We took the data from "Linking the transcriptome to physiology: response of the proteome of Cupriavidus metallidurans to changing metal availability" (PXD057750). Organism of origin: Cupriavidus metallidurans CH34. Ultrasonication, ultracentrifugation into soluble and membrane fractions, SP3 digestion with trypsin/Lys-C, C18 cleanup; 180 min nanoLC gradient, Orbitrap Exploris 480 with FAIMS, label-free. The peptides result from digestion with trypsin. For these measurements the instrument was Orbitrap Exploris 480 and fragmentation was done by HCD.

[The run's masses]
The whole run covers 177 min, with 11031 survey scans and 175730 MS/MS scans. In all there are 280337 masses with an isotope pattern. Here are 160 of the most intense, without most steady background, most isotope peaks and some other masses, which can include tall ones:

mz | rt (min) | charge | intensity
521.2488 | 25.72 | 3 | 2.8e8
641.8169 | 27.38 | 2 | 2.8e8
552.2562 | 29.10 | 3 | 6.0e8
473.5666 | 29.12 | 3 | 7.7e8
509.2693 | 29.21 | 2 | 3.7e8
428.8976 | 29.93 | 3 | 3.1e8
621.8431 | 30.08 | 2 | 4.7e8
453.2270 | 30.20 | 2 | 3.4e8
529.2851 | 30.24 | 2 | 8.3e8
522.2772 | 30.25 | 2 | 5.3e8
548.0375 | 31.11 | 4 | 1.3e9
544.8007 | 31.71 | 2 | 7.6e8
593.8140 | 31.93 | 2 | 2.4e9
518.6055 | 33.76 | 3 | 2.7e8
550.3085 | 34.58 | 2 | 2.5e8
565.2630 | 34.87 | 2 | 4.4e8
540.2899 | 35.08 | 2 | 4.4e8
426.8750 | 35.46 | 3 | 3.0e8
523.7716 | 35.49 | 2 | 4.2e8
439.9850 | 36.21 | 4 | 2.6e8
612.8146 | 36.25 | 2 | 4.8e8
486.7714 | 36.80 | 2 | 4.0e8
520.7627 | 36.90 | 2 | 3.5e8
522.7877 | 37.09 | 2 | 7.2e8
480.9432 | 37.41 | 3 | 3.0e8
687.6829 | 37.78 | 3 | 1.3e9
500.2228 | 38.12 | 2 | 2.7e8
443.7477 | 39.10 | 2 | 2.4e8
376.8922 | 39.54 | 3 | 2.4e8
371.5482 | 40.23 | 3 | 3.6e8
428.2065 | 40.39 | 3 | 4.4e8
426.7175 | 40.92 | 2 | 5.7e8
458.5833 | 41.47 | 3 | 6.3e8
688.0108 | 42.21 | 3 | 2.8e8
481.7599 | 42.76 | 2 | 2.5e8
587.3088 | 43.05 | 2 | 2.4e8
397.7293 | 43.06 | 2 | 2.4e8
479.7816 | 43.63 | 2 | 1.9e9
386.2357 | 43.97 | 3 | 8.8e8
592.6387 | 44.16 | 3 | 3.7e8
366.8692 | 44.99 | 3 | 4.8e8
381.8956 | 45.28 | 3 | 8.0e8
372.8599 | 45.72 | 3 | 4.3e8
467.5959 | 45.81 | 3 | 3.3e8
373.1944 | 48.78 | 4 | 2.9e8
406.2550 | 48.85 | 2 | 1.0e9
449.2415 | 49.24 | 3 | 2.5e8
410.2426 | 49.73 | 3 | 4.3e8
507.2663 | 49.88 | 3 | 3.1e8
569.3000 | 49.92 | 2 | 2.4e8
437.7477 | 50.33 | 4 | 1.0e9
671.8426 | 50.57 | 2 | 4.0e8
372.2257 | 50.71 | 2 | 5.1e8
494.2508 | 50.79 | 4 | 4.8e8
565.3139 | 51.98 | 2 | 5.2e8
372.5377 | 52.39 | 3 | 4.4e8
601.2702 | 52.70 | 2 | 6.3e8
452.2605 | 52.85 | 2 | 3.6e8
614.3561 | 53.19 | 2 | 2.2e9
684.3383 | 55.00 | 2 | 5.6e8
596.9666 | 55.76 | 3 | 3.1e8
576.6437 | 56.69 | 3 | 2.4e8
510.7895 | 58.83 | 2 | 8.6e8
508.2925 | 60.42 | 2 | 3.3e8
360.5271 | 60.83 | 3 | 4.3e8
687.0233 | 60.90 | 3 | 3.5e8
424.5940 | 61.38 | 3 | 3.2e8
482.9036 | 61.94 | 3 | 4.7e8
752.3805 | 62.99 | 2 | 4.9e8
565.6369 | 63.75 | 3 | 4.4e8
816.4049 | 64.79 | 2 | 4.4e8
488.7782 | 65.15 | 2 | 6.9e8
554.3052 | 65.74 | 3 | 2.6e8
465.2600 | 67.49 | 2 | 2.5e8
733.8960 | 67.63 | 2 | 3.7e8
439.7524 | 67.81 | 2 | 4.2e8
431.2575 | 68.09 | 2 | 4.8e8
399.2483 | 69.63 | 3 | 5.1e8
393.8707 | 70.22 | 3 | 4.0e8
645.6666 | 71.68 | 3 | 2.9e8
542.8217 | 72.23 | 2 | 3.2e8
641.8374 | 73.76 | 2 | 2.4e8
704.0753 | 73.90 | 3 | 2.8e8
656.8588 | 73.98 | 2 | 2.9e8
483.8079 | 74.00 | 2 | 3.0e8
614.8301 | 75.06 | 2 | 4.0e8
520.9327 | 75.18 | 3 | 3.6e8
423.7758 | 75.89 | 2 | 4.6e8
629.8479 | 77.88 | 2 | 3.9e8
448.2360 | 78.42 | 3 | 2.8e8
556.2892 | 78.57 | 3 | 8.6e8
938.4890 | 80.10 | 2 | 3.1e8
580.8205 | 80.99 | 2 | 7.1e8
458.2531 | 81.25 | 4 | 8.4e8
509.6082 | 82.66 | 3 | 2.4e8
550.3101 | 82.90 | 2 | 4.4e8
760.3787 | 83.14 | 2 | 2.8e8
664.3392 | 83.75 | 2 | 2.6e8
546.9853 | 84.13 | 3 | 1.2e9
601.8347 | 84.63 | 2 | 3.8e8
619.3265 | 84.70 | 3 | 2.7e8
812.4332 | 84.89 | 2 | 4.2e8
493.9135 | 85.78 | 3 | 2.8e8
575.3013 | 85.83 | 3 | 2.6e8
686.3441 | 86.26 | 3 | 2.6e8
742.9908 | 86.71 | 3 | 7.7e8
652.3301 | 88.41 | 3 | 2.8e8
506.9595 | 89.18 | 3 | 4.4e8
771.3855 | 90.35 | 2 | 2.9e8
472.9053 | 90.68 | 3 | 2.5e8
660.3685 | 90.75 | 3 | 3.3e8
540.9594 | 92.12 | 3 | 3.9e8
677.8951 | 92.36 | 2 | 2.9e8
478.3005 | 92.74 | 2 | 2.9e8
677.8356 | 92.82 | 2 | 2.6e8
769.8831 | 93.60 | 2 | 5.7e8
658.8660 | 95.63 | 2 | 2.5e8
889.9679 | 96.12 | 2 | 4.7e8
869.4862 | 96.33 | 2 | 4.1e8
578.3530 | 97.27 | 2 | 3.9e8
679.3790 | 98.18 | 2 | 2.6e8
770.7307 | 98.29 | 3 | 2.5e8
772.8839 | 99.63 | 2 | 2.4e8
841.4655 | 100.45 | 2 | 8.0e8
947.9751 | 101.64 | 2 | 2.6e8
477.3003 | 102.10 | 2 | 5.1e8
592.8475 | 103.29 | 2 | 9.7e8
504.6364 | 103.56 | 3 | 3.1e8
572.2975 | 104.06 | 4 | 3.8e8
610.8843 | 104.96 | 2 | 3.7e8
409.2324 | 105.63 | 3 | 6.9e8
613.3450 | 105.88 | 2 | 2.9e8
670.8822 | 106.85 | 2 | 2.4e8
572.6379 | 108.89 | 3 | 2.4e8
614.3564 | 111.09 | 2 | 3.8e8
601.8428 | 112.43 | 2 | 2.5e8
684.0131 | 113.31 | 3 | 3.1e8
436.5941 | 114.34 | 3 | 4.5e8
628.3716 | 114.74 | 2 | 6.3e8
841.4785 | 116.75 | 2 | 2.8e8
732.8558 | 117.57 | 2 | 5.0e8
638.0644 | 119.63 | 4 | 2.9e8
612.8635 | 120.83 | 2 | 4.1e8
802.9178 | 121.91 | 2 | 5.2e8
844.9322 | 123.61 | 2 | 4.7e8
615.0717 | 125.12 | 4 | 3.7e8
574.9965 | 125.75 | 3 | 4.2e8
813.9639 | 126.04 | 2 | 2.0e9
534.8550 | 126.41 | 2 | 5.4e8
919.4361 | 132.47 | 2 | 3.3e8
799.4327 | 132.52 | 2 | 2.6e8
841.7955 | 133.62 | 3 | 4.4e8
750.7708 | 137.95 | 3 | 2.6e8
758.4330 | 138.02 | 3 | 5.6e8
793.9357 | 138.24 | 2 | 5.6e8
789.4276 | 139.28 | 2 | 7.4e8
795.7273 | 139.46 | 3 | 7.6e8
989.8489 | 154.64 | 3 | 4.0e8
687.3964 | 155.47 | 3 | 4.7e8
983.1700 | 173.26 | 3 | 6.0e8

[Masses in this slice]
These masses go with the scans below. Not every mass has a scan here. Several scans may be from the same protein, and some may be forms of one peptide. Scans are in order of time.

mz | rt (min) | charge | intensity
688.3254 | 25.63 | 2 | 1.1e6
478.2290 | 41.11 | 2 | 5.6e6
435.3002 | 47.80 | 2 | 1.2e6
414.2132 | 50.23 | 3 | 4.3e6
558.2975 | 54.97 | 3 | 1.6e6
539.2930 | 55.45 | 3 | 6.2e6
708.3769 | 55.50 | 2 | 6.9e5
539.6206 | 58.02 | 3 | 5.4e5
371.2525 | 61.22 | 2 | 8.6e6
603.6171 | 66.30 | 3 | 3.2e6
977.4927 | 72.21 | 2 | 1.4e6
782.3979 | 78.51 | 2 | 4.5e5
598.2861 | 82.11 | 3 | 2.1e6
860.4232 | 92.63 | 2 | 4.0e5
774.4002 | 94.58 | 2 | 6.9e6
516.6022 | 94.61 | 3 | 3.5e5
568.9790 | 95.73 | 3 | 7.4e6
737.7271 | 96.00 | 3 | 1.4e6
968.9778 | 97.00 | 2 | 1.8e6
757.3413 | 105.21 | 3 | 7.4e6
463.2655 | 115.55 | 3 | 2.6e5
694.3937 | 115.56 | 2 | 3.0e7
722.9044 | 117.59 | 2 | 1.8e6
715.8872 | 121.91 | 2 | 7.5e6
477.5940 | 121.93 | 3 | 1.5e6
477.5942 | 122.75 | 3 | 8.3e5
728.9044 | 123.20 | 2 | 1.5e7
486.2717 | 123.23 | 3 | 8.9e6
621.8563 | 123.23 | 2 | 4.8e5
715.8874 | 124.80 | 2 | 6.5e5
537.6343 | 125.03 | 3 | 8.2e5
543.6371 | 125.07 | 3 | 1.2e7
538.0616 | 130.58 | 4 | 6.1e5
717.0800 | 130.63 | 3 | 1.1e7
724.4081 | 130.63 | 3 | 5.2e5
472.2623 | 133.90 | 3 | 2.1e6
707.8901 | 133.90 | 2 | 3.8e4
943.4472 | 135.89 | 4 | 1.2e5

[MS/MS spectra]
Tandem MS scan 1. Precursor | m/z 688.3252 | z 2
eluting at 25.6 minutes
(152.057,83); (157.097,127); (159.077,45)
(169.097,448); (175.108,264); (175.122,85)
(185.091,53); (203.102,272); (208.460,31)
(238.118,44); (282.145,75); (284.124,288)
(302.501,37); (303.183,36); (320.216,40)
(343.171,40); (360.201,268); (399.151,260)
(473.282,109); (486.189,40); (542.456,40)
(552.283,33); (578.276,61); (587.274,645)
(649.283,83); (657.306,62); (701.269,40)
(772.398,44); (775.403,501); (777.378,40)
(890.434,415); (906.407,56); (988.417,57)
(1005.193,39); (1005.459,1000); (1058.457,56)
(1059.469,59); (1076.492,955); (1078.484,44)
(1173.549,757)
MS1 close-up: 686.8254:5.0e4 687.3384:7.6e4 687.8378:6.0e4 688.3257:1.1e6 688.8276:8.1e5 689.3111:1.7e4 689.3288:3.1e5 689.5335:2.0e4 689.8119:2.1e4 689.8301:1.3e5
Labelled peaks: 175.12 y1; 303.18 y2; 360.20 y3; 473.28 y4; 775.40 y7; 890.43 y8; 1005.46 y9; 1076.49 y10; 1173.55 y11; 587.27 y11^2+; 203.10 b2; 343.17 y3-NH3; 988.42 y9-NH3; 1059.47 y10-NH3; 578.28 y11-H2O^2+; 185.09 b2-H2O; 282.15 b3-H2O; 175.11 a2; 169.10 internal PA; 284.12 internal PAD; 399.15 internal PADD
Proposed peptide: TTPADDSTNLGQR
P(correct): 99%
Alternative assignments: none found
Protein: DUF3318 domain-containing protein (Rmet_2657, Q1LJZ4)

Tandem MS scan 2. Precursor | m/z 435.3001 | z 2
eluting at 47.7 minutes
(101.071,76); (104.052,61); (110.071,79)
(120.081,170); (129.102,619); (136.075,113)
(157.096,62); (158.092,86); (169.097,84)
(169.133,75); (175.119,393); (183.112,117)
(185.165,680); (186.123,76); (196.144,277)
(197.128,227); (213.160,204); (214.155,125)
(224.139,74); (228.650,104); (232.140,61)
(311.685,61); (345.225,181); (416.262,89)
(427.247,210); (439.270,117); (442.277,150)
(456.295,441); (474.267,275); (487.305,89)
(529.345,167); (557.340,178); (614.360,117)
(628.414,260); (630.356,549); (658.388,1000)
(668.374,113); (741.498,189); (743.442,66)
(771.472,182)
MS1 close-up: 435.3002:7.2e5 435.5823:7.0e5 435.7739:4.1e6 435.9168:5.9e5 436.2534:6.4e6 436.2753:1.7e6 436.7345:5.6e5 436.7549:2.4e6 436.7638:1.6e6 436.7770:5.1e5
Labelled peaks: 175.12 y1; 416.26 y4; 529.35 y5; 628.41 y6; 741.50 y7; 158.09 y1-NH3
Proposed peptide: KLVIGALR
P(correct): 90%
Alternative assignments: none found
Protein: Iron-sulfur cluster carrier protein (mrp, Q1LJN6)
Further peaks fit a co-eluting peptide: QLGVELGR (2+, m/z 436.25): 232.14 y2; 345.23 y3; 474.27 y4; 630.36 y6; 743.44 y7

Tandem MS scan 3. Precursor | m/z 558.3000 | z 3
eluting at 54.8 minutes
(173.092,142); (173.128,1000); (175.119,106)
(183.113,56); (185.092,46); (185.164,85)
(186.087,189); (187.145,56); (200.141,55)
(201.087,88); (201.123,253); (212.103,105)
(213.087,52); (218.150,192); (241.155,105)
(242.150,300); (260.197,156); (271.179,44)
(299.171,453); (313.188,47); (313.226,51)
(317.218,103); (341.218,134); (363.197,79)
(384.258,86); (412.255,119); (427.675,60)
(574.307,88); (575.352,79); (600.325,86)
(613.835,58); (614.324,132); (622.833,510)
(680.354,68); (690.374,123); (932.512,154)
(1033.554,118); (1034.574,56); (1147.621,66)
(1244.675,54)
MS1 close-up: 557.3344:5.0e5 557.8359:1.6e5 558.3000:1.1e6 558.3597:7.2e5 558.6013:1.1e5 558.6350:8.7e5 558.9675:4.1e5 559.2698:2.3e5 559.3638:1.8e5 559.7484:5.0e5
Labelled peaks: 175.12 y1; 363.20 y3; 575.35 y5; 690.37 y6; 932.51 y8; 1033.55 y9; 1147.62 y10; 574.31 y10^2+; 1244.68 y11; 622.83 y11^2+; 680.35 y12^2+; 201.12 b2; 613.84 y11-H2O^2+; 614.32 y11-NH3^2+; 183.11 b2-H2O; 173.13 a2; 185.09 internal DP-CO; 212.10 internal PN; 213.09 internal DP
Proposed peptide: TVIDPNTGK[Carbamidomethyl]DLVSTR
P(correct): 75%
Alternative assignments: none found
Protein: Iron-sulfur cluster carrier protein (mrp, Q1LJN6), if the peptide is right

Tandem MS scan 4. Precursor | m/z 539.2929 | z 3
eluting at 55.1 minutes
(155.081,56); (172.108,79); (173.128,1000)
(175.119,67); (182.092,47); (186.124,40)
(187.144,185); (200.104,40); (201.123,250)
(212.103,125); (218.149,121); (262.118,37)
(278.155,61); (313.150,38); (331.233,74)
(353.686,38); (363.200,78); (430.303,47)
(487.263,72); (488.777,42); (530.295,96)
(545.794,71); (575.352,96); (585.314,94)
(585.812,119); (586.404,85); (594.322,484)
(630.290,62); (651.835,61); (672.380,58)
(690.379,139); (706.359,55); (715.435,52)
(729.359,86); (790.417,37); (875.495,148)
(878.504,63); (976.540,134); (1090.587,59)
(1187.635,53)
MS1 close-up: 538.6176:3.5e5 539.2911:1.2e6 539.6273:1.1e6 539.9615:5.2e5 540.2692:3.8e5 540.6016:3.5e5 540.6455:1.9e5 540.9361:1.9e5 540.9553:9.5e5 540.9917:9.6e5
Labelled peaks: 175.12 y1; 363.20 y3; 575.35 y5; 690.38 y6; 875.50 y8; 976.54 y9; 488.78 y9^2+; 1090.59 y10; 545.79 y10^2+; 1187.64 y11; 594.32 y11^2+; 651.84 y12^2+; 201.12 b2; 585.31 y11-H2O^2+; 585.81 y11-NH3^2+; 173.13 a2; 186.12 internal GK; 212.10 internal PN; 313.15 internal PNT
Proposed peptide: TVIDPNTGKDLVSTR
P(correct): 99%
Alternative assignments: none found
Protein: Iron-sulfur cluster carrier protein (mrp, Q1LJN6)

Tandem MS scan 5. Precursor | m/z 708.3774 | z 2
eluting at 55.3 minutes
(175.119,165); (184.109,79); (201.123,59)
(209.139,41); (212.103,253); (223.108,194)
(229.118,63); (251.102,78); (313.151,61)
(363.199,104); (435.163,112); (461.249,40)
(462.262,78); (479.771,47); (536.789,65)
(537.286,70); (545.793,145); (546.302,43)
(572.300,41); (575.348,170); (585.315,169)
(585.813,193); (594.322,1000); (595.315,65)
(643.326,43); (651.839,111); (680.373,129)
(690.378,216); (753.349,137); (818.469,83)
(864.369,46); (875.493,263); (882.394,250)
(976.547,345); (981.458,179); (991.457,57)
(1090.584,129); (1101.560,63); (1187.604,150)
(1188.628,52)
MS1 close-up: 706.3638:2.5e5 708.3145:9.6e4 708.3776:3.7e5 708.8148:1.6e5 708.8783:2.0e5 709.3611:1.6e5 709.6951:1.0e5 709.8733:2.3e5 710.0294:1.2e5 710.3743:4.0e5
Compared with scan 4, the neutral mass is about 200.12 Da lighter. The peaks in common include scan 4's y5, y6, y8, y9, y10, y10^2+, y11^2+ and y12^2+.
Labelled peaks: 175.12 y1; 363.20 y3; 462.26 y4; 575.35 y5; 690.38 y6; 818.47 y7; 875.49 y8; 976.55 y9; 1090.58 y10; 545.79 y10^2+; 594.32 y11^2+; 651.84 y12^2+; 229.12 b2; 479.77 y9-H2O^2+; 536.79 y10-H2O^2+; 537.29 y10-NH3^2+; 585.32 y11-H2O^2+; 585.81 y11-NH3^2+; 643.33 y12-NH3^2+; 201.12 a2; 184.11 internal PN-CO; 212.10 internal PN; 313.15 internal PNT
Proposed peptide: IDPNTGKDLVSTR
P(correct): 99%
Alternative assignments: none found
Protein: Iron-sulfur cluster carrier protein (mrp, Q1LJN6)

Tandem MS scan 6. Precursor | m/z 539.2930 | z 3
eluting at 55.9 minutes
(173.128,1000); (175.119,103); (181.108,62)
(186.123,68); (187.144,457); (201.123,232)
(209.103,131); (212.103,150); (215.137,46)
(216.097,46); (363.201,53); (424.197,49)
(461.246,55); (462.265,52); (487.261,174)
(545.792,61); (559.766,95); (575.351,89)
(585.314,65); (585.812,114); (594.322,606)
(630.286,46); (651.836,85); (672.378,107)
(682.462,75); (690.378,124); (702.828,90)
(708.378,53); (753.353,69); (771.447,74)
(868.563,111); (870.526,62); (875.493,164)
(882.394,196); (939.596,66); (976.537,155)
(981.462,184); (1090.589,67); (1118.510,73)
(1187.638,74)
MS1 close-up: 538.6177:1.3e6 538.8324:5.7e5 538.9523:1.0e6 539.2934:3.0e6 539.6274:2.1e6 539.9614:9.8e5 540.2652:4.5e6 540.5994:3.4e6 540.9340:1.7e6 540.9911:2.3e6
The same precursor as scan 4. Shared peaks include that scan's y6, y8, y9, y10, y10^2+, y11, y11^2+ and y12^2+.
Labelled peaks: 175.12 y1; 363.20 y3; 462.27 y4; 575.35 y5; 690.38 y6; 875.49 y8; 976.54 y9; 1090.59 y10; 545.79 y10^2+; 1187.64 y11; 594.32 y11^2+; 651.84 y12^2+; 708.38 y13^2+; 201.12 b2; 585.31 y11-H2O^2+; 585.81 y11-NH3^2+; 173.13 a2; 186.12 internal GK; 212.10 internal PN; 216.10 internal NT
Proposed peptide: TVIDPNTGKDLVSTR
P(correct): 99%
Alternative assignments: none found
Protein: Iron-sulfur cluster carrier protein (mrp, Q1LJN6)

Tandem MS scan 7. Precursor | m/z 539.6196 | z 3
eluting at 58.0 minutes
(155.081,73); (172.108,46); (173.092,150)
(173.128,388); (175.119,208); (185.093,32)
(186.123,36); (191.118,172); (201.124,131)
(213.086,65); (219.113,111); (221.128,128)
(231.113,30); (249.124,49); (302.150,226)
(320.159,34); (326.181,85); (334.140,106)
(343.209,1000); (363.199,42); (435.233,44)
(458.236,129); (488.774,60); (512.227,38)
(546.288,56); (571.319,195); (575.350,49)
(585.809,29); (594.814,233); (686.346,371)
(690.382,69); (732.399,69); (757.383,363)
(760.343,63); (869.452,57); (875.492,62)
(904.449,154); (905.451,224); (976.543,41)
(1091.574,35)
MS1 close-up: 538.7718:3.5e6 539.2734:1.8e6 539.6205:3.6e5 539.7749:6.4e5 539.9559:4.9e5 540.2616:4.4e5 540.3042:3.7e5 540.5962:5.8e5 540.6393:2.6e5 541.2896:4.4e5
Against scan 6, this peptide measures about 0.98 Da heavier. The peaks in common include scan 6's b2, y1, y3, y5, y6, y8 and y9. Shifted by that mass, divided by the ion's charge: that scan's y10 to 1091.57, y10^2+ to 546.29, y11^2+ to 594.81.
Labelled peaks: 175.12 y1; 363.20 y3; 575.35 y5; 690.38 y6; 875.49 y8; 976.54 y9; 488.77 y9^2+; 1091.57 y10; 546.29 y10^2+; 594.81 y11^2+; 201.12 b2; 585.81 y11-H2O^2+; 173.13 a2
Proposed peptide: TVIDPN[Deamidated]TGKDLVSTR
P(correct): 99%
Alternative assignments: none found
Protein: Iron-sulfur cluster carrier protein (mrp, Q1LJN6)

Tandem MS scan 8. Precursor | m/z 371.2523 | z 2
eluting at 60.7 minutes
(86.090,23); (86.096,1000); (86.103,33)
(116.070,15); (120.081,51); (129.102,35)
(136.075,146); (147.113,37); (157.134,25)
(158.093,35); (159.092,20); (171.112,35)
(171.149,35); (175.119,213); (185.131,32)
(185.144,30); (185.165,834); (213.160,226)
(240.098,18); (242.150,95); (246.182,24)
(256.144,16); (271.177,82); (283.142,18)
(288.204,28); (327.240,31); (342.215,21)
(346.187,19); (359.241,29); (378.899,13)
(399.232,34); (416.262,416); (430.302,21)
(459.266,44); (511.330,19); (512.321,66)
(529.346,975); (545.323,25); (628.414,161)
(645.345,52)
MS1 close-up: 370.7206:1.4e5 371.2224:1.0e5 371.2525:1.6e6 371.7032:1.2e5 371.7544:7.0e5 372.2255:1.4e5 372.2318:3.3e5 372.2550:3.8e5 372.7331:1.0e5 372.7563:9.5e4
Against scan 2, the neutral mass is about 128.10 Da lighter. The peaks in common include that scan's y1, y4, y5 and y6.
Labelled peaks: 175.12 y1; 288.20 y2; 359.24 y3; 416.26 y4; 529.35 y5; 628.41 y6; 213.16 b2; 158.09 y1-NH3; 271.18 y2-NH3; 342.22 y3-NH3; 399.23 y4-NH3; 512.32 y5-NH3; 185.17 a2; 171.11 internal IG; 242.15 internal IGA; 86.10 Imm-L/I
Proposed peptide: LVIGALR
P(correct): 98%
Alternative assignments: none found
Protein: Iron-sulfur cluster carrier protein (mrp, Q1LJN6)

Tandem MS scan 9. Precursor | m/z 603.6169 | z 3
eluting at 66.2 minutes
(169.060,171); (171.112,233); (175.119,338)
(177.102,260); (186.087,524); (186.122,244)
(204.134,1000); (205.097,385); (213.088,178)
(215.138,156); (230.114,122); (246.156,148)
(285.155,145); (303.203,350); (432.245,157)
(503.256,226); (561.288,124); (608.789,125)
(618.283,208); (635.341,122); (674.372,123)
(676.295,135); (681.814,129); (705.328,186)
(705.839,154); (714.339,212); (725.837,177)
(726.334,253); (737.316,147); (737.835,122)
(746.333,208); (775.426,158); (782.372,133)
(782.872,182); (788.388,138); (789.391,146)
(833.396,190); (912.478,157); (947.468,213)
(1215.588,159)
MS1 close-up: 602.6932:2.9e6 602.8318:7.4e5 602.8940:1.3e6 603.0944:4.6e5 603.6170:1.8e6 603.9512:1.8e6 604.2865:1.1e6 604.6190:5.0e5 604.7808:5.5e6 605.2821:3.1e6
Labelled peaks: 204.13 y2; 303.20 y3; 432.25 y4; 561.29 y5; 674.37 y6; 775.43 y7; 912.48 y8; 1215.59 y11; 681.81 y12^2+; 746.33 y13^2+; 205.10 b2; 186.12 y2-H2O; 714.34 y13-CH4SO^2+; 177.10 a2; 171.11 internal GI; 215.14 internal TL
Proposed peptide: FGIEM[Oxidation]STDHTLEEVGK
P(correct): 99%
Alternative assignments: none found
Protein: RNA polymerase sigma factor RpoD (rpoD1, Q1LK43)

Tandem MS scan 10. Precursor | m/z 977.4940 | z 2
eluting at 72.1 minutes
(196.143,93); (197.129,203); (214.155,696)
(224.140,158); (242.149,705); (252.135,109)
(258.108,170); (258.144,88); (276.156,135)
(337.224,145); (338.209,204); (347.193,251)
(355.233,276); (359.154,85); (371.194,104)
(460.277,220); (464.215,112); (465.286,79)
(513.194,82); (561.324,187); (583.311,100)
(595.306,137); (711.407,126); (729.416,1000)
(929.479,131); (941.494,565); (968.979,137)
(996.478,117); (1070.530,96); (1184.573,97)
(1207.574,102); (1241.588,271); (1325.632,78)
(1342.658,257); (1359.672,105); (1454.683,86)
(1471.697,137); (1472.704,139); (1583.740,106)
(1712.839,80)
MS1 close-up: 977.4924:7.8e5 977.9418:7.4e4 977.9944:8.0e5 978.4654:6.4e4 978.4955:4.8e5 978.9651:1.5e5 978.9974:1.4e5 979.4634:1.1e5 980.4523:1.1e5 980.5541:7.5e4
Labelled peaks: 276.16 y2; 347.19 y3; 460.28 y4; 561.32 y5; 729.42 y7; 941.49 y9; 1070.53 y10; 1184.57 y11; 1241.59 y12; 1342.66 y13; 1471.70 y14; 1712.84 y16; 242.15 b2; 355.23 b3; 258.14 y2-H2O; 711.41 y7-H2O; 1325.63 y13-NH3; 1454.68 y14-NH3; 224.14 b2-H2O; 337.22 b3-H2O; 338.21 b3-NH3; 465.29 b4-H2O; 595.31 b5-NH3; 996.48 b9-NH3; 1207.57 b11-H2O; 214.16 a2; 968.98 parent-NH3^2+; 258.11 internal QE; 359.15 internal QET; 371.19 internal LQE; 583.31 internal PATLAE; 1472.70 y14 13C
Proposed peptide: QILQETGNEPDPATLAEK
P(correct): 99%
Alternative assignments: none found
Protein: RNA polymerase sigma factor RpoD (rpoD1, Q1LK43)

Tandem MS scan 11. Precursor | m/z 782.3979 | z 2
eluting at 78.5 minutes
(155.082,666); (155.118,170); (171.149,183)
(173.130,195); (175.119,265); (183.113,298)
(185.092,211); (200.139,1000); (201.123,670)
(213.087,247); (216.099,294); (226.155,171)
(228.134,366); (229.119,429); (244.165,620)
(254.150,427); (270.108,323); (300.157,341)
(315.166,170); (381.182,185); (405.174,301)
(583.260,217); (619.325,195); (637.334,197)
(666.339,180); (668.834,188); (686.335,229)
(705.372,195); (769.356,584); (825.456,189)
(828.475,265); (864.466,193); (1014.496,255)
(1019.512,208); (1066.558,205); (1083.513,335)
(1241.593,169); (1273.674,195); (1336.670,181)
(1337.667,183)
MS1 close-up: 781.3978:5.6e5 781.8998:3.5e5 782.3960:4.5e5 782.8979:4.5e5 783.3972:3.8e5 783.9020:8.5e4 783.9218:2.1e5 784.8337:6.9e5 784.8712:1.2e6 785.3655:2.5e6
Labelled peaks: 381.18 y3; 583.26 y5; 769.36 y7; 1083.51 y10; 1336.67 y13; 668.83 y13^2+; 228.13 b2; 864.47 b9-H2O; 200.14 a2; 254.15 internal PGV; 315.17 internal VTN; 1337.67 y13 13C
Proposed peptide: NLPGVTNVSVAMSM[Oxidation]K
P(correct): 85%
Alternative assignments: NLPGVTNVSVAM[Oxidation]SMK (5%)
The site of the modification is ambiguous.
Protein: Iron-sulfur cluster carrier protein (mrp, Q1LJN6)

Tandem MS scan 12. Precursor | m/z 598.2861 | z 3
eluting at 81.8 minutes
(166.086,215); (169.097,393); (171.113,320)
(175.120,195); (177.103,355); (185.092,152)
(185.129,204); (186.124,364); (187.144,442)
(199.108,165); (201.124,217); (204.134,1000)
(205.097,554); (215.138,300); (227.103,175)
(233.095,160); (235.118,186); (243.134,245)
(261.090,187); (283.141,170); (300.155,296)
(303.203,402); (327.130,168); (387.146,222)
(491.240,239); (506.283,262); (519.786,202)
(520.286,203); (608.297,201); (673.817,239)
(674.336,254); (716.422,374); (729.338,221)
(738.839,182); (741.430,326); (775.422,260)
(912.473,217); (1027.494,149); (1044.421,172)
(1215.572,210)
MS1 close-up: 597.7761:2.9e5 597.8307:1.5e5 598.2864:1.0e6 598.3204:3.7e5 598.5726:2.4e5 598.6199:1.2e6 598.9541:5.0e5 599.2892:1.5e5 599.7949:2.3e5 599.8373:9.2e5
Relative to scan 9, the neutral mass is about 15.99 Da lighter. Recurring here: scan 9's b2, y2, y3, y7, y8 and y11. Moved by the same mass, divided by the ion's charge: scan 9's y12^2+ to 673.82.
Labelled peaks: 204.13 y2; 303.20 y3; 775.42 y7; 912.47 y8; 1027.49 y9; 1215.57 y11; 608.30 y11^2+; 673.82 y12^2+; 205.10 b2; 186.12 y2-H2O; 729.34 y13-H2O^2+; 177.10 a2; 300.16 internal GIE
Proposed peptide: FGIEMSTDHTLEEVGK
P(correct): 99%
Alternative assignments: none found
Protein: RNA polymerase sigma factor RpoD (rpoD1, Q1LK43)

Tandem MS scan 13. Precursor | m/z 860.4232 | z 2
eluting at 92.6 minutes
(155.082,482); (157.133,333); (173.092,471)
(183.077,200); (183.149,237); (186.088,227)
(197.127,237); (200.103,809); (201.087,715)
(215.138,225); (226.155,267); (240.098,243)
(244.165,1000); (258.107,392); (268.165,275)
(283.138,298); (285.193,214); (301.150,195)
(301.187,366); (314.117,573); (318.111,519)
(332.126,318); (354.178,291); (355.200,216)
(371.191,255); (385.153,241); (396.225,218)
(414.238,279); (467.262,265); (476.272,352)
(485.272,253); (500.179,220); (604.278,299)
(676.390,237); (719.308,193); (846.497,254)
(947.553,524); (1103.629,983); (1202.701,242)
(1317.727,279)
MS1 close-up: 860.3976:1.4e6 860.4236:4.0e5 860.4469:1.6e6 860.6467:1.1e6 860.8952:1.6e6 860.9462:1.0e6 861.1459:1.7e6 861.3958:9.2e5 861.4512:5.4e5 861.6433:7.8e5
Labelled peaks: 301.19 y3
Proposed peptide: VDGGDVSVEVELGYPGK
P(correct): 45%
Alternative assignments: none found
Protein: Iron-sulfur cluster carrier protein (mrp, Q1LJN6), if the peptide is right
Further peaks fit a co-eluting peptide: EAMADVGVTGLTVTEVK (2+, m/z 860.45): 201.09 b2; 332.13 b3; 476.27 y4; 676.39 y6; 846.50 y8; 1103.63 y11; 1202.70 y12; 1317.73 y13

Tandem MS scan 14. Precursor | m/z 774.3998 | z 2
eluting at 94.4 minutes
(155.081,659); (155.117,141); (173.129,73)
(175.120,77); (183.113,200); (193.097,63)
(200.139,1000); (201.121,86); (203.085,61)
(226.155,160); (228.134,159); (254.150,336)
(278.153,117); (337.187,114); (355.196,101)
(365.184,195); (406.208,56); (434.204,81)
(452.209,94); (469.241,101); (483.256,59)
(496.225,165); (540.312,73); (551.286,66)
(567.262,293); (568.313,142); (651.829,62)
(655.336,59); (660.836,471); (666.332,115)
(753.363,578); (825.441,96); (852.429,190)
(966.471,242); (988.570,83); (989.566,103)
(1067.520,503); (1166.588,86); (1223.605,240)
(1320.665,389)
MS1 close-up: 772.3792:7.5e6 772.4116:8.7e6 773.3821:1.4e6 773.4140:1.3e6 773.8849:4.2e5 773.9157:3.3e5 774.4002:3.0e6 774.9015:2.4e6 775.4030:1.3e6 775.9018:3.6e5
Relative to scan 11, this peptide measures about 16.00 Da lighter. The peaks in common include that scan's b2. Moved by the same mass: that scan's y3 to 365.18, y5 to 567.26, y7 to 753.36, y10 to 1067.52, y13 to 1320.67.
Labelled peaks: 278.15 y2; 365.18 y3; 496.23 y4; 567.26 y5; 666.33 y6; 753.36 y7; 852.43 y8; 966.47 y9; 1067.52 y10; 1166.59 y11; 1223.61 y12; 1320.67 y13; 660.84 y13^2+; 228.13 b2; 651.83 y13-H2O^2+; 200.14 a2; 155.08 internal PG; 173.13 internal VT-CO; 183.11 internal VT-H2O; 201.12 internal VT; 203.09 internal AM; 254.15 internal PGV; 355.20 internal PGVT; 469.24 internal PGVTN
Proposed peptide: NLPGVTNVSVAMSMK
P(correct): 99%
Alternative assignments: none found
Protein: Iron-sulfur cluster carrier protein (mrp, Q1LJN6)

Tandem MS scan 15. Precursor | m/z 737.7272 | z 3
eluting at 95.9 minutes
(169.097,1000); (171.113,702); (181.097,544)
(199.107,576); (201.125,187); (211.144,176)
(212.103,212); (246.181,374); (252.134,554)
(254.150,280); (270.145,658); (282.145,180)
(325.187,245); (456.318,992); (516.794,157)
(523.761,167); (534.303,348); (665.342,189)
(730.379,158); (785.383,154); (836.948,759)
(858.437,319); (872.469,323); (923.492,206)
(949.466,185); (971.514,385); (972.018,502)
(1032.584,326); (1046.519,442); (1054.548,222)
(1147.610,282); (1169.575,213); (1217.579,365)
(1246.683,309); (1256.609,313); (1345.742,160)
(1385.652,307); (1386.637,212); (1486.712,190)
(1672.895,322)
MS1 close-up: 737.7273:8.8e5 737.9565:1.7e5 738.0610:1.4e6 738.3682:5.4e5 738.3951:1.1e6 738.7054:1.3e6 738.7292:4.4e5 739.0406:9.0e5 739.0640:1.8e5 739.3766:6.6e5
Labelled peaks: 246.18 y2; 456.32 y4; 1032.58 y9; 516.79 y9^2+; 1147.61 y10; 1246.68 y11; 1345.74 y12; 1672.90 y15; 836.95 y15^2+; 872.47 y16^2+; 971.51 y18^2+; 169.10 b2; 270.15 b3; 252.13 b3-H2O; 171.11 internal PT-CO; 181.10 internal PT-H2O; 199.11 internal PT; 211.14 internal PL; 972.02 y18^2+ 13C
Proposed peptide: APTPTAPTEVVDTGFRDPLVK
P(correct): 99%
Alternative assignments: none found
Protein: DUF3318 domain-containing protein (Rmet_2657, Q1LJZ4)

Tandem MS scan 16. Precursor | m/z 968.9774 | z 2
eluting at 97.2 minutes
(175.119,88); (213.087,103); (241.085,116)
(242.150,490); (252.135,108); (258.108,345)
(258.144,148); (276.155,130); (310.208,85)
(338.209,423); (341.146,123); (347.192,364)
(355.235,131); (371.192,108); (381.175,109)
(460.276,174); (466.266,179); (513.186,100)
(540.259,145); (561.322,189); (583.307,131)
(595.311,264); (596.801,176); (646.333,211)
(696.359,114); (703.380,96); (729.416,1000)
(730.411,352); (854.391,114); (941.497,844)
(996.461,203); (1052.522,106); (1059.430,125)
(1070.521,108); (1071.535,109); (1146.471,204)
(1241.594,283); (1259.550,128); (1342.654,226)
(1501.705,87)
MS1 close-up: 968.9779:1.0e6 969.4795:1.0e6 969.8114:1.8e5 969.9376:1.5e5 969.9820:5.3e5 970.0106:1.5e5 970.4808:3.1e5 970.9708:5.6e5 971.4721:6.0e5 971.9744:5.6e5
Against scan 10, this peptide measures about 17.03 Da lighter. Shared peaks include scan 10's y3, y4, y5, y7, y9, y10, y12 and y13. Moved by the same mass: that scan's b3 to 338.21.
Labelled peaks: 276.16 y2; 347.19 y3; 460.28 y4; 561.32 y5; 729.42 y7; 941.50 y9; 1070.52 y10; 1241.59 y12; 1342.65 y13; 338.21 b3; 466.27 b4; 595.31 b5; 696.36 b6; 996.46 b9; 258.14 y2-H2O; 1052.52 y10-H2O; 310.21 a3; 213.09 internal PD; 242.15 internal LQ; 258.11 internal QE; 341.15 internal NEP; 355.24 internal ILQ; 371.19 internal LQE; 381.18 internal PDPA; 583.31 internal PATLAE
Proposed peptide: [Gln->pyro-Glu]-QILQETGNEPDPATLAEK
P(correct): 99%
Alternative assignments: none found
Protein: RNA polymerase sigma factor RpoD (rpoD1, Q1LK43)

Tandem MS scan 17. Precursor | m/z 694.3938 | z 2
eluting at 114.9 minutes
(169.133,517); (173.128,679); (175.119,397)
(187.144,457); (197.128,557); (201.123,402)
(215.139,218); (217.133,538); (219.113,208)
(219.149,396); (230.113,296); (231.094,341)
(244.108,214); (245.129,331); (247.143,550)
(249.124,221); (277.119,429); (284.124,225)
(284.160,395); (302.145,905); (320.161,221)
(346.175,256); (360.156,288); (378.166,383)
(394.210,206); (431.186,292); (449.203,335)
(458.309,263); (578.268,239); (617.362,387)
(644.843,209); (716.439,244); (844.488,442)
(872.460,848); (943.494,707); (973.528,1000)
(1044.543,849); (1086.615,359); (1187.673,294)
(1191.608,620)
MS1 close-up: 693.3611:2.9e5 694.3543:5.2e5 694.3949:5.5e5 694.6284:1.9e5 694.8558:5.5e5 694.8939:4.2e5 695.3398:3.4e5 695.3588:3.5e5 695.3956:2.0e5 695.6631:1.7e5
Labelled peaks: 175.12 y1; 617.36 y5; 844.49 y7; 973.53 y8; 1086.62 y9; 1187.67 y10; 201.12 b2; 284.16 b3-H2O; 173.13 a2
Proposed peptide: SLTIEQVTEVLR
P(correct): 99%
Alternative assignments: none found
Protein: Iron-sulfur cluster carrier protein (mrp, Q1LJN6)

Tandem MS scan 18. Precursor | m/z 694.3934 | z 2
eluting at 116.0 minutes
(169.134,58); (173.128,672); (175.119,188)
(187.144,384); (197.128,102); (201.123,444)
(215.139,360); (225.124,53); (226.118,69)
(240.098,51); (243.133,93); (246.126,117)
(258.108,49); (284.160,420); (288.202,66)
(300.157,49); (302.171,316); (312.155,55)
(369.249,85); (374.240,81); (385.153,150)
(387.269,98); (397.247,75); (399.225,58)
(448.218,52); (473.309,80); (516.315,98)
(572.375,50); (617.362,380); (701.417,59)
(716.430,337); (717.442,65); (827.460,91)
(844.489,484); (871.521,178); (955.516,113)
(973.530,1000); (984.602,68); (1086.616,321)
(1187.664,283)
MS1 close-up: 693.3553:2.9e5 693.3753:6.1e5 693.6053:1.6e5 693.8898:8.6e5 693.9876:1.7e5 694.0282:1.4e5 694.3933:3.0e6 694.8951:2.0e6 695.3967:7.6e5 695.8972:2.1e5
Same precursor as scan 17. Shared peaks include scan 17's b2, y1, y5, y7, y8, y9 and y10.
Labelled peaks: 175.12 y1; 288.20 y2; 387.27 y3; 516.32 y4; 617.36 y5; 716.43 y6; 844.49 y7; 973.53 y8; 1086.62 y9; 1187.66 y10; 201.12 b2; 302.17 b3; 827.46 y7-NH3; 955.52 y8-H2O; 284.16 b3-H2O; 397.25 b4-H2O; 173.13 a2; 187.14 internal LT-CO; 197.13 internal LT-H2O; 215.14 internal LT; 225.12 internal IE-H2O; 240.10 internal EQ-H2O; 243.13 internal IE; 258.11 internal EQ
Proposed peptide: SLTIEQVTEVLR
P(correct): 99%
Alternative assignments: none found
Protein: Iron-sulfur cluster carrier protein (mrp, Q1LJN6)

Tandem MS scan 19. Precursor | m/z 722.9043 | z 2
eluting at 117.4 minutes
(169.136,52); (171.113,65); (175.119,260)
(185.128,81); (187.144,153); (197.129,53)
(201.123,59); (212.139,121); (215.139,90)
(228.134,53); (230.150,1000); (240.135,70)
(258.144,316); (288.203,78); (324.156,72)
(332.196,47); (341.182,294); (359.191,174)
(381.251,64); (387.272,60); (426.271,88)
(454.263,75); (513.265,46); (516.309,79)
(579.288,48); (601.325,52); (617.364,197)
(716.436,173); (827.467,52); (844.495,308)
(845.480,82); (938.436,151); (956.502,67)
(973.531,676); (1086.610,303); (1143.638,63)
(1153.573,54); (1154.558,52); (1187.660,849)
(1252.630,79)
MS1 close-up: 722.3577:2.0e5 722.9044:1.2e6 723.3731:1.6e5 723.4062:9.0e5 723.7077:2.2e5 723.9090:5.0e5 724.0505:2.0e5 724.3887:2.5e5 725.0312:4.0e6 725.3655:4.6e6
Relative to scan 17, this peptide measures about 57.02 Da heavier. Recurring here: scan 17's y1, y5, y7, y8, y9 and y10. Moved by the same mass: that scan's b2 to 258.14.
Labelled peaks: 175.12 y1; 288.20 y2; 387.27 y3; 516.31 y4; 617.36 y5; 716.44 y6; 844.50 y7; 973.53 y8; 1086.61 y9; 1187.66 y10; 258.14 b2; 359.19 b3; 601.33 b5; 827.47 y7-NH3; 956.50 y8-NH3; 240.14 b2-H2O; 341.18 b3-H2O; 454.26 b4-H2O; 230.15 a2; 187.14 internal LT-CO; 197.13 internal LT-H2O; 201.12 internal VT; 215.14 internal LT; 228.13 internal QV
Proposed peptide: [Carbamidomethyl]-SLTIEQVTEVLR
P(correct): 70%
Alternative assignments: none found
Protein: Iron-sulfur cluster carrier protein (mrp, Q1LJN6), if the peptide is right

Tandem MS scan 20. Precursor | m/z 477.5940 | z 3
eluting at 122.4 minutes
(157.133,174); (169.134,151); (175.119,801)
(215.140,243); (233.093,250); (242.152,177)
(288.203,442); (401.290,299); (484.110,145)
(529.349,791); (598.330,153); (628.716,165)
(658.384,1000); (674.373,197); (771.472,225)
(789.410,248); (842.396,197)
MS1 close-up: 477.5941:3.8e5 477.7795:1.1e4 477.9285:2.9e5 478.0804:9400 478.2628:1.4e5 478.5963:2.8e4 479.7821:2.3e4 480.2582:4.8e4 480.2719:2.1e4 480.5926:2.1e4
Labelled peaks: 175.12 y1; 288.20 y2; 401.29 y3; 529.35 y4; 658.38 y5; 771.47 y6; 242.15 internal QL
Proposed peptide: GPM[Oxidation]VTSALEQLLR
P(correct): 99%
Alternative assignments: none found
Protein: Iron-sulfur cluster carrier protein (mrp, Q1LJN6)

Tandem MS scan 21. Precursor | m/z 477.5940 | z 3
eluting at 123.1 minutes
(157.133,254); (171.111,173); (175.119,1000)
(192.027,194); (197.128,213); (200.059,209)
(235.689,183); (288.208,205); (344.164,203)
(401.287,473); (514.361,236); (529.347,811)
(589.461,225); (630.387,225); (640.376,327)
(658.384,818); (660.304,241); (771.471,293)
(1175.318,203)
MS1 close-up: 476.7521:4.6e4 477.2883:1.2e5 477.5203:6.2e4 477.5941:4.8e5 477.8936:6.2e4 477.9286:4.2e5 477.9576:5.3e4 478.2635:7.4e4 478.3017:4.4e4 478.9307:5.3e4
Same precursor as scan 20. The peaks in common include scan 20's y1, y2, y3, y4, y5 and y6.
Labelled peaks: 175.12 y1; 288.21 y2; 401.29 y3; 529.35 y4; 658.38 y5; 771.47 y6; 660.30 b7; 640.38 y5-H2O; 344.16 internal PM[Oxidation]V
Proposed peptide: GPM[Oxidation]VTSALEQLLR
P(correct): 99%
Alternative assignments: none found
Protein: Iron-sulfur cluster carrier protein (mrp, Q1LJN6)

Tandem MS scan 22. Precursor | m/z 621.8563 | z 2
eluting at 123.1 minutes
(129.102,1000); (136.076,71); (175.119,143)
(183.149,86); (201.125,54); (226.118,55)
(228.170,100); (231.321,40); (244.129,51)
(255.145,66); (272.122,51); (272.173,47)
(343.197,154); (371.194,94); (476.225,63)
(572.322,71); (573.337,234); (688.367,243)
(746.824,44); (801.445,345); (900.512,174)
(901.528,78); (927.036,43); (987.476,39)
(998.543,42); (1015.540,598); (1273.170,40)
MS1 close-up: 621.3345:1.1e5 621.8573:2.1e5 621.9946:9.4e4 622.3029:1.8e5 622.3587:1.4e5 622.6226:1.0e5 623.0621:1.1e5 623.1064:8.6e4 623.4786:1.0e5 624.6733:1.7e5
Labelled peaks: 175.12 y1; 272.17 y2; 573.34 y5; 688.37 y6; 801.45 y7; 900.51 y8; 1015.54 y9; 572.32 y10^2+; 228.17 b2; 343.20 b3; 255.15 y2-NH3; 201.13 internal SL; 244.13 internal KD
Proposed peptide: VKDVLDSLTPR
P(correct): 99%
Alternative assignments: none found
Protein: RNA polymerase sigma factor RpoD (rpoD1, Q1LK43)

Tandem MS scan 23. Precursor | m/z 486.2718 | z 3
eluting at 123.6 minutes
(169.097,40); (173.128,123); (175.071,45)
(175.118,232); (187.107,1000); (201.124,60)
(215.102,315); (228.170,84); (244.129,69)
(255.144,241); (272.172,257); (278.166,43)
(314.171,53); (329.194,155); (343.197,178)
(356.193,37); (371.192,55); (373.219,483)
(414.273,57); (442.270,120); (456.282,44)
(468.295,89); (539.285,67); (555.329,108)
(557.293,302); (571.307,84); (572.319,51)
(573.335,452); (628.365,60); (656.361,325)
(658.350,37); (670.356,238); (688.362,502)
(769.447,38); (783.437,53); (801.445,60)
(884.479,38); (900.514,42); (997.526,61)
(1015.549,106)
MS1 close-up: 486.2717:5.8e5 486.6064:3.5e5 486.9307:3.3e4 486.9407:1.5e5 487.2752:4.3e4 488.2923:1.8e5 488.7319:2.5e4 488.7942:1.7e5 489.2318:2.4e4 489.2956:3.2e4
Relative to scan 22, the neutral mass is about 214.10 Da heavier. The two peak together, so the shorter may have broken off the longer in the ion source. Recurring here: that scan's y1, y2, y5, y6, y7, y8, y9 and y10^2+. Moved by the same mass: scan 22's b2 to 442.27 (b4 here), b3 to 557.29 (b5 here).
Labelled peaks: 175.12 y1; 272.17 y2; 373.22 y3; 573.34 y5; 688.36 y6; 801.45 y7; 900.51 y8; 1015.55 y9; 572.32 y10^2+; 215.10 b2; 314.17 b3; 442.27 b4; 557.29 b5; 656.36 b6; 769.45 b7; 884.48 b8; 255.14 y2-NH3; 356.19 y3-NH3; 468.30 y4-H2O; 555.33 y5-H2O; 278.17 y5-H2O^2+; 670.36 y6-H2O; 783.44 y7-H2O; 997.53 y9-H2O; 539.29 b5-H2O; 187.11 a2; 414.27 a4; 628.37 a6; 173.13 internal SL-CO; 201.12 internal SL; 228.17 internal VK; 244.13 internal KD; 343.20 internal VKD; 456.28 internal KDVL
Proposed peptide: DVVKDVLDSLTPR
P(correct): 99%
Alternative assignments: none found
Protein: RNA polymerase sigma factor RpoD (rpoD1, Q1LK43)

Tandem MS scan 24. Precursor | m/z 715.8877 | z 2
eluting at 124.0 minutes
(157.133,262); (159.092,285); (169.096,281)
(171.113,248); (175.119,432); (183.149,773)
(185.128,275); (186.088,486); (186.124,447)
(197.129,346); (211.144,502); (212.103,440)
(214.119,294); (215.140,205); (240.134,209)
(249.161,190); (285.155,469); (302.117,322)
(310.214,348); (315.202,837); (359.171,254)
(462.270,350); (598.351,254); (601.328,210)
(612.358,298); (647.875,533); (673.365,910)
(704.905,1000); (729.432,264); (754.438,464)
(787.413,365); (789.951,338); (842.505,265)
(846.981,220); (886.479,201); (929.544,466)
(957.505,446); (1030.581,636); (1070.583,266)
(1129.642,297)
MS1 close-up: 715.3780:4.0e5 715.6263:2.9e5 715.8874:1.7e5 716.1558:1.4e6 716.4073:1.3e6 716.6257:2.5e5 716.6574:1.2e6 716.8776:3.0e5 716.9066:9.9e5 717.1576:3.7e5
Labelled peaks: 175.12 y1; 842.51 y7; 929.54 y8; 1030.58 y9; 1129.64 y10; 302.12 b3; 754.44 y6-NH3
Proposed peptide: GPM[Oxidation]VTSALEQLLR
P(correct): 90%
Alternative assignments: none found
Protein: Iron-sulfur cluster carrier protein (mrp, Q1LJN6)

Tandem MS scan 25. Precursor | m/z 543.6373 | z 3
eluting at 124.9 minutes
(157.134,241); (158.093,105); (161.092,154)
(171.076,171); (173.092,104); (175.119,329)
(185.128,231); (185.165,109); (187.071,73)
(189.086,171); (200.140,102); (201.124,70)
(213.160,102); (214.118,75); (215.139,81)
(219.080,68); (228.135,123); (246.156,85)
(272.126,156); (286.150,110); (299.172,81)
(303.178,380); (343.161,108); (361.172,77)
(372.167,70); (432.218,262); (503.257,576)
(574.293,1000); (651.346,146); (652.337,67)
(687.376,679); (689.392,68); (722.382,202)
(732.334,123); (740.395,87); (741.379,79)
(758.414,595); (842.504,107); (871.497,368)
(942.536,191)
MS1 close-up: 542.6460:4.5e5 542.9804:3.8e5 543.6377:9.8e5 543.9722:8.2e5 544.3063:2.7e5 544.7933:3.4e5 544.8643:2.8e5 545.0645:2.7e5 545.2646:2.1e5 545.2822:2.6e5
Labelled peaks: 175.12 y1; 246.16 y2; 303.18 y3; 432.22 y4; 503.26 y5; 189.09 b2; 361.17 b4; 574.29 b6; 687.38 b7; 758.41 b8; 871.50 b9; 942.54 b10; 158.09 y1-NH3; 286.15 y3-NH3; 171.08 b2-H2O; 272.13 b3-H2O; 343.16 b4-H2O; 740.40 b8-H2O; 741.38 b8-NH3; 161.09 a2; 157.13 internal LA-CO; 173.09 internal TA; 185.13 internal LA; 187.07 internal EG; 200.14 internal NL-CO; 214.12 internal VN; 228.14 internal NL; 299.17 internal NLA
Proposed peptide: STTAVNLALALAAEGAR
P(correct): 99%
Alternative assignments: none found
Protein: Iron-sulfur cluster carrier protein (mrp, Q1LJN6)

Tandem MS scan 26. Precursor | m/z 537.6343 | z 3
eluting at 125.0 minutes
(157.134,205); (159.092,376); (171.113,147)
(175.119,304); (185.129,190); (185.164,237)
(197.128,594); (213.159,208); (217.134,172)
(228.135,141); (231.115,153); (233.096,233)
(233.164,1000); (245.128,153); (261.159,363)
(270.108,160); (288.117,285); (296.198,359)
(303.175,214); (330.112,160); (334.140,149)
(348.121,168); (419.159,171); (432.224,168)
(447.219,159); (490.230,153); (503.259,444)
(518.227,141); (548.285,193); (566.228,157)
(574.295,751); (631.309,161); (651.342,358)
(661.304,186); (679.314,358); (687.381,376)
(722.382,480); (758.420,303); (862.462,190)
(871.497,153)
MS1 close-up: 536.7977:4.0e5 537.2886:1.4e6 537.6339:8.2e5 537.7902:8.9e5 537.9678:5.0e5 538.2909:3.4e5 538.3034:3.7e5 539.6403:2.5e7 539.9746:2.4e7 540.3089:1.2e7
Labelled peaks: 175.12 y1; 303.18 y3; 432.22 y4; 503.26 y5; 574.30 y6; 687.38 y7; 758.42 y8; 871.50 y9; 651.34 b7-H2O; 722.38 b8-H2O
Proposed peptide: ST[Dehydrated]TAVNLALALAAEGAR
P(correct): 35%
Alternative assignments: STT[Dehydrated]AVNLALALAAEGAR (35%); S[Dehydrated]TTAVNLALALAAEGAR (20%)
The site of the modification is ambiguous.
Protein: Iron-sulfur cluster carrier protein (mrp, Q1LJN6)

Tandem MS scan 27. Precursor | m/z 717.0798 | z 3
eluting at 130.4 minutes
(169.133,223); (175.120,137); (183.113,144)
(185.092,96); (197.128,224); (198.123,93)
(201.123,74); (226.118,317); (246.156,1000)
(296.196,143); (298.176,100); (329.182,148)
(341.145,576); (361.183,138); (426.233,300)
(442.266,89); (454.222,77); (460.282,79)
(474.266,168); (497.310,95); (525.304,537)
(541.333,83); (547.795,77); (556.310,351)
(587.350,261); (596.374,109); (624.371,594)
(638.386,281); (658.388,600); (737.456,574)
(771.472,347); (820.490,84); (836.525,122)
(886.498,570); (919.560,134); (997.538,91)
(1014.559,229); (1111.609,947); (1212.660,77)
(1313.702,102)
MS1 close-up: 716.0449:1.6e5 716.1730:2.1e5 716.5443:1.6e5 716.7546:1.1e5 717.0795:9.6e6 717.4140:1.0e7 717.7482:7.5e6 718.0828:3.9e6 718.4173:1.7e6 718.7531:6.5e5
Labelled peaks: 175.12 y1; 246.16 y2; 361.18 y3; 474.27 y4; 587.35 y5; 658.39 y6; 771.47 y7; 886.50 y8; 1014.56 y9; 1111.61 y10; 556.31 y10^2+; 1212.66 y11; 1313.70 y12; 197.13 b2; 296.20 b3; 525.30 b6; 624.37 b7; 737.46 b8; 836.53 b9; 997.54 y9-NH3; 547.80 y10-NH3^2+; 919.56 b10-H2O; 169.13 a2; 497.31 a6; 596.37 a7; 183.11 internal VT-H2O; 198.12 internal PQ-CO; 201.12 internal VT; 226.12 internal PQ; 298.18 internal PVT; 329.18 internal VTGA; 341.15 internal PQD; 426.23 internal PVTGA
Proposed peptide: VPVTGAVIVTTPQDIALLDAR
P(correct): 99%
Alternative assignments: none found
Protein: Iron-sulfur cluster carrier protein (mrp, Q1LJN6)

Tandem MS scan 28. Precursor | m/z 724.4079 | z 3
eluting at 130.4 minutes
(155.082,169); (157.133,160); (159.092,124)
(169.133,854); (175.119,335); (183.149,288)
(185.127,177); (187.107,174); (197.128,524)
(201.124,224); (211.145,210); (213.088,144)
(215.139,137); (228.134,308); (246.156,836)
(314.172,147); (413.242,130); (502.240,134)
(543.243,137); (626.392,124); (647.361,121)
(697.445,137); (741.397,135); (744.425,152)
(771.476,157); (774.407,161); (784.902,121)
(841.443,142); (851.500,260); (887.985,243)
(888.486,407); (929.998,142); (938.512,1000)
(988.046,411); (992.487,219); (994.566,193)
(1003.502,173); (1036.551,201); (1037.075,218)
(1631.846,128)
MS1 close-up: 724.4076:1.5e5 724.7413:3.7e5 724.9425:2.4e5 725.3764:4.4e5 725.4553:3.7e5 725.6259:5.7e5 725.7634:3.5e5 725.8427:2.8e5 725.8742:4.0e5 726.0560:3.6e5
Labelled peaks: 175.12 y1; 246.16 y2; 771.48 y7; 1036.55 y9; 887.99 y17^2+; 938.51 y18^2+; 988.05 y19^2+; 197.13 b2; 930.00 y18-NH3^2+; 169.13 a2; 157.13 internal IA-CO; 185.13 internal IA; 201.12 internal VT; 228.13 internal GAV; 413.24 internal ALLD; 888.49 y17^2+ 13C
Proposed peptide: VPVTGAVIVTTPQDIALLDAR with a sodium ion in place of a proton (+21.982 Da) (unlocalised)
P(correct): 40%
Alternative assignments: none found
Protein: Iron-sulfur cluster carrier protein (mrp, Q1LJN6), if the peptide is right

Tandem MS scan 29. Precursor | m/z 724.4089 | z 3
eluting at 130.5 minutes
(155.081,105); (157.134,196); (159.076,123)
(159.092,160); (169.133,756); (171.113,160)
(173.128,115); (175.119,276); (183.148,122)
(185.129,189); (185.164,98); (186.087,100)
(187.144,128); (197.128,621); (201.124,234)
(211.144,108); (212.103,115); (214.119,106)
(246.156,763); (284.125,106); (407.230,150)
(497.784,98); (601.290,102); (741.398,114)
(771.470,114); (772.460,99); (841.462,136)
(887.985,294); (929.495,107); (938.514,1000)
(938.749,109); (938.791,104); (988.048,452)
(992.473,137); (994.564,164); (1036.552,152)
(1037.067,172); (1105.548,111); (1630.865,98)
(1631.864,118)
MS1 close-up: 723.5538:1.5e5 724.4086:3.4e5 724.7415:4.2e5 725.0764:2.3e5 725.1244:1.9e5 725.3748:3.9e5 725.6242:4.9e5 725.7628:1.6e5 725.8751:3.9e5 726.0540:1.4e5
Labelled peaks: 175.12 y1; 246.16 y2; 771.47 y7; 1036.55 y9; 887.99 y17^2+; 938.51 y18^2+; 988.05 y19^2+; 197.13 b2; 929.50 y18-H2O^2+; 169.13 a2; 157.13 internal IA-CO; 159.08 internal TG; 171.11 internal AV; 173.13 internal VT-CO; 185.13 internal IA; 201.12 internal VT
Proposed peptide: VPVTGAVIVTTPQDIALLDAR and a sodium ion in place of a proton (+21.982 Da), position not fixed by the fragments
P(correct): 40%
Alternative assignments: none found
Protein: Iron-sulfur cluster carrier protein (mrp, Q1LJN6), if the peptide is right

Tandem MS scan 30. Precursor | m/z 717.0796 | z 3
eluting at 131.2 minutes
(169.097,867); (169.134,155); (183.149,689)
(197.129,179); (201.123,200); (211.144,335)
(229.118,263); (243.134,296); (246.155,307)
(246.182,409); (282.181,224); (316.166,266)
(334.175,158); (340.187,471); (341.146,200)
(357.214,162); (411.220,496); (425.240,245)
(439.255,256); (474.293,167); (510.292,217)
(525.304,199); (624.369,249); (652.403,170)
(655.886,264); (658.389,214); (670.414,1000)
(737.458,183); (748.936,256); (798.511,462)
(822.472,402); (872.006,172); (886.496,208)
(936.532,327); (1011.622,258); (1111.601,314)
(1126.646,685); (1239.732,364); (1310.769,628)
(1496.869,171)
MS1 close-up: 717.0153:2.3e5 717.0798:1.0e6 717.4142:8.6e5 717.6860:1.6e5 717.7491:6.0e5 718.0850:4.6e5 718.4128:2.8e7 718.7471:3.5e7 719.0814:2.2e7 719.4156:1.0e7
Same precursor as scan 27. Recurring here: scan 27's b2, b6, b7, b8, y2, y6, y8 and y10.
Labelled peaks: 246.16 y2; 658.39 y6; 886.50 y8; 1111.60 y10; 197.13 b2; 525.30 b6; 624.37 b7; 737.46 b8; 169.13 a2
Proposed peptide: VPVTGAVIVTTPQDIALLDAR
P(correct): 90%
Alternative assignments: none found
Protein: Iron-sulfur cluster carrier protein (mrp, Q1LJN6)

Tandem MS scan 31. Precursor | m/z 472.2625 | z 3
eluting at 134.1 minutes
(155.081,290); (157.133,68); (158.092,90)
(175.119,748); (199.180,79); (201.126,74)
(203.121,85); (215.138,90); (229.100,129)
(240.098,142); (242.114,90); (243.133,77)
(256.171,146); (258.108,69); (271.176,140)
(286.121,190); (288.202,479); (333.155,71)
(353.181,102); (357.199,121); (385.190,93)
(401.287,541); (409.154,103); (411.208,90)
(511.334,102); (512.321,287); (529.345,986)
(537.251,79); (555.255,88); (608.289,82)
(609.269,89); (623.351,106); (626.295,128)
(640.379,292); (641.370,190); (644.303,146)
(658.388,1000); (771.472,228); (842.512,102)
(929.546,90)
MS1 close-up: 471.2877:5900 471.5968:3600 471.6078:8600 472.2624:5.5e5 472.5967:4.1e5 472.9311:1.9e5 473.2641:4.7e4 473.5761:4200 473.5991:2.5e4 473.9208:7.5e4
Against scan 20, the neutral mass is about 15.99 Da lighter. Recurring here: that scan's y1, y2, y3, y4, y5 and y6.
Labelled peaks: 175.12 y1; 288.20 y2; 401.29 y3; 529.35 y4; 658.39 y5; 771.47 y6; 842.51 y7; 929.55 y8; 155.08 b2; 286.12 b3; 385.19 b4; 644.30 b7; 158.09 y1-NH3; 271.18 y2-NH3; 511.33 y4-H2O; 512.32 y4-NH3; 640.38 y5-H2O; 555.26 b6-H2O; 626.30 b7-H2O; 215.14 internal LE-CO; 229.10 internal PM; 240.10 internal EQ-H2O; 243.13 internal LE; 258.11 internal EQ
Proposed peptide: GPMVTSALEQLLR
P(correct): 99%
Alternative assignments: none found
Protein: Iron-sulfur cluster carrier protein (mrp, Q1LJN6)

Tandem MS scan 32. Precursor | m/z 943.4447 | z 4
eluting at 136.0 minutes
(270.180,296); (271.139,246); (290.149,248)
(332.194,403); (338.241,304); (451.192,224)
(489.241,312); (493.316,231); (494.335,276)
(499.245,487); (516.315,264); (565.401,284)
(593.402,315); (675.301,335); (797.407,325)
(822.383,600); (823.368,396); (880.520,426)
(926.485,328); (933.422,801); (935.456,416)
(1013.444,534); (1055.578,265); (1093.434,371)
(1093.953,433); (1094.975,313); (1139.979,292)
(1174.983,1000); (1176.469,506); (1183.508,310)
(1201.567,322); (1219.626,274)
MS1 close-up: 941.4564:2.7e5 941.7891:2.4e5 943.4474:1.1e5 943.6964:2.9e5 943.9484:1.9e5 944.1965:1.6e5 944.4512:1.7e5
Labelled peaks: 489.24 y5; 675.30 y7; 822.38 y8; 935.46 y9; 1201.57 y11; 933.42 y17^2+; 1013.44 y18^2+; 1093.43 y19^2+; 1174.98 y20^2+; 270.18 b3; 593.40 b6; 494.34 internal PILGI
Proposed peptide: VGIPILGIVENM[Oxidation]AVYC[Carbamidomethyl]C[Carbamidomethyl]PNC[Carbamidomethyl]GHVEHIFGEGGAER
P(correct): 90%
Alternative assignments: none found
Protein: Iron-sulfur cluster carrier protein (mrp, Q1LJN6)

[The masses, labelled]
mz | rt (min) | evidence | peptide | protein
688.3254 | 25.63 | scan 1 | TTPADDSTNLGQR | DUF3318 domain-containing protein (Q1LJZ4)
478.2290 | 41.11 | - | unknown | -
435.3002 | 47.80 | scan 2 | KLVIGALR | mrp
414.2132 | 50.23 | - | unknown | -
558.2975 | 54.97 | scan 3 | TVIDPNTGK[Carbamidomethyl]DLVSTR (uncertain) | mrp, if the peptide is right
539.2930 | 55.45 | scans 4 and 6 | TVIDPNTGKDLVSTR | mrp
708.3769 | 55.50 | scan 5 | IDPNTGKDLVSTR | mrp
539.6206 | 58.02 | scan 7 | TVIDPN[Deamidated]TGKDLVSTR | mrp
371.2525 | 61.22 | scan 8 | LVIGALR | mrp
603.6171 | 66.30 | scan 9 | FGIEM[Oxidation]STDHTLEEVGK | rpoD1
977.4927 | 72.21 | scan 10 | QILQETGNEPDPATLAEK | rpoD1
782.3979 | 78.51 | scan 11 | NLPGVTNVSVAMSM[Oxidation]K (site uncertain) | mrp
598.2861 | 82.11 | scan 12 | FGIEMSTDHTLEEVGK | rpoD1
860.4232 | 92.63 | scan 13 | VDGGDVSVEVELGYPGK (only a guess) | mrp, if the peptide is right
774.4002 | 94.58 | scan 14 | NLPGVTNVSVAMSMK | mrp
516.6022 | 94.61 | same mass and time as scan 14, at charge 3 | NLPGVTNVSVAMSMK | mrp
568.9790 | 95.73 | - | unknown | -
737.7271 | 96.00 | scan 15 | APTPTAPTEVVDTGFRDPLVK | DUF3318 domain-containing protein (Q1LJZ4)
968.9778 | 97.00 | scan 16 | [Gln->pyro-Glu]-QILQETGNEPDPATLAEK | rpoD1
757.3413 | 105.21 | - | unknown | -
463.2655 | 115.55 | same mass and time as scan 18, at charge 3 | SLTIEQVTEVLR | mrp
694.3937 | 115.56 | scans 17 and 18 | SLTIEQVTEVLR | mrp
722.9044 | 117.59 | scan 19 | [Carbamidomethyl]-SLTIEQVTEVLR (uncertain) | mrp, if the peptide is right
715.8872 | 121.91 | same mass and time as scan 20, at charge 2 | GPM[Oxidation]VTSALEQLLR | mrp
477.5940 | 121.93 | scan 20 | GPM[Oxidation]VTSALEQLLR | mrp
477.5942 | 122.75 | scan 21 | GPM[Oxidation]VTSALEQLLR | mrp
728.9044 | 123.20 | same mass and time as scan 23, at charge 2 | DVVKDVLDSLTPR | rpoD1
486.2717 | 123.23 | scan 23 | DVVKDVLDSLTPR | rpoD1
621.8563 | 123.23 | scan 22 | VKDVLDSLTPR | rpoD1
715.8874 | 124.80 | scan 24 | GPM[Oxidation]VTSALEQLLR | mrp
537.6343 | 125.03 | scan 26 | ST[Dehydrated]TAVNLALALAAEGAR (site uncertain) | mrp
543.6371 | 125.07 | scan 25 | STTAVNLALALAAEGAR | mrp
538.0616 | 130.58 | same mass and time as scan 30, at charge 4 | VPVTGAVIVTTPQDIALLDAR | mrp
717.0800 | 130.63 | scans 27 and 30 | VPVTGAVIVTTPQDIALLDAR | mrp
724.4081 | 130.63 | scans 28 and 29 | VPVTGAVIVTTPQDIALLDAR, carrying a sodium ion in place of a proton (+21.982 Da) at an undetermined site (only a guess) | mrp, if the peptide is right
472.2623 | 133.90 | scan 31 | GPMVTSALEQLLR | mrp
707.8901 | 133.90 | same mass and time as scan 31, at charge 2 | GPMVTSALEQLLR | mrp
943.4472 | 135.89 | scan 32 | VGIPILGIVENM[Oxidation]AVYC[Carbamidomethyl]C[Carbamidomethyl]PNC[Carbamidomethyl]GHVEHIFGEGGAER | mrp

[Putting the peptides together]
- Scans 1 and 15: 2 peptides of DUF3318 domain-containing protein (Rmet_2657, Q1LJZ4). These scans cover residues 2-14 and 147-167 of its 178 residues.
- Scans 2, 4, 5, 6, 7, 8, 11, 14, 17, 18, 20, 21, 24, 25, 26, 27, 30, 31 and 32: 10 peptides of Iron-sulfur cluster carrier protein (mrp, Q1LJN6). These scans cover residues 2-28, 59-81, 113-129, 187-199, 228-248 and 257-290 of its 362 residues. Scans 3, 13, 19, 28 and 29 may belong here too.
- Scans 9, 10, 12, 16, 22 and 23: 4 peptides of RNA polymerase sigma factor RpoD (rpoD1, Q1LK43). These scans cover residues 710-727, 783-795 and 804-819 of its 855 residues.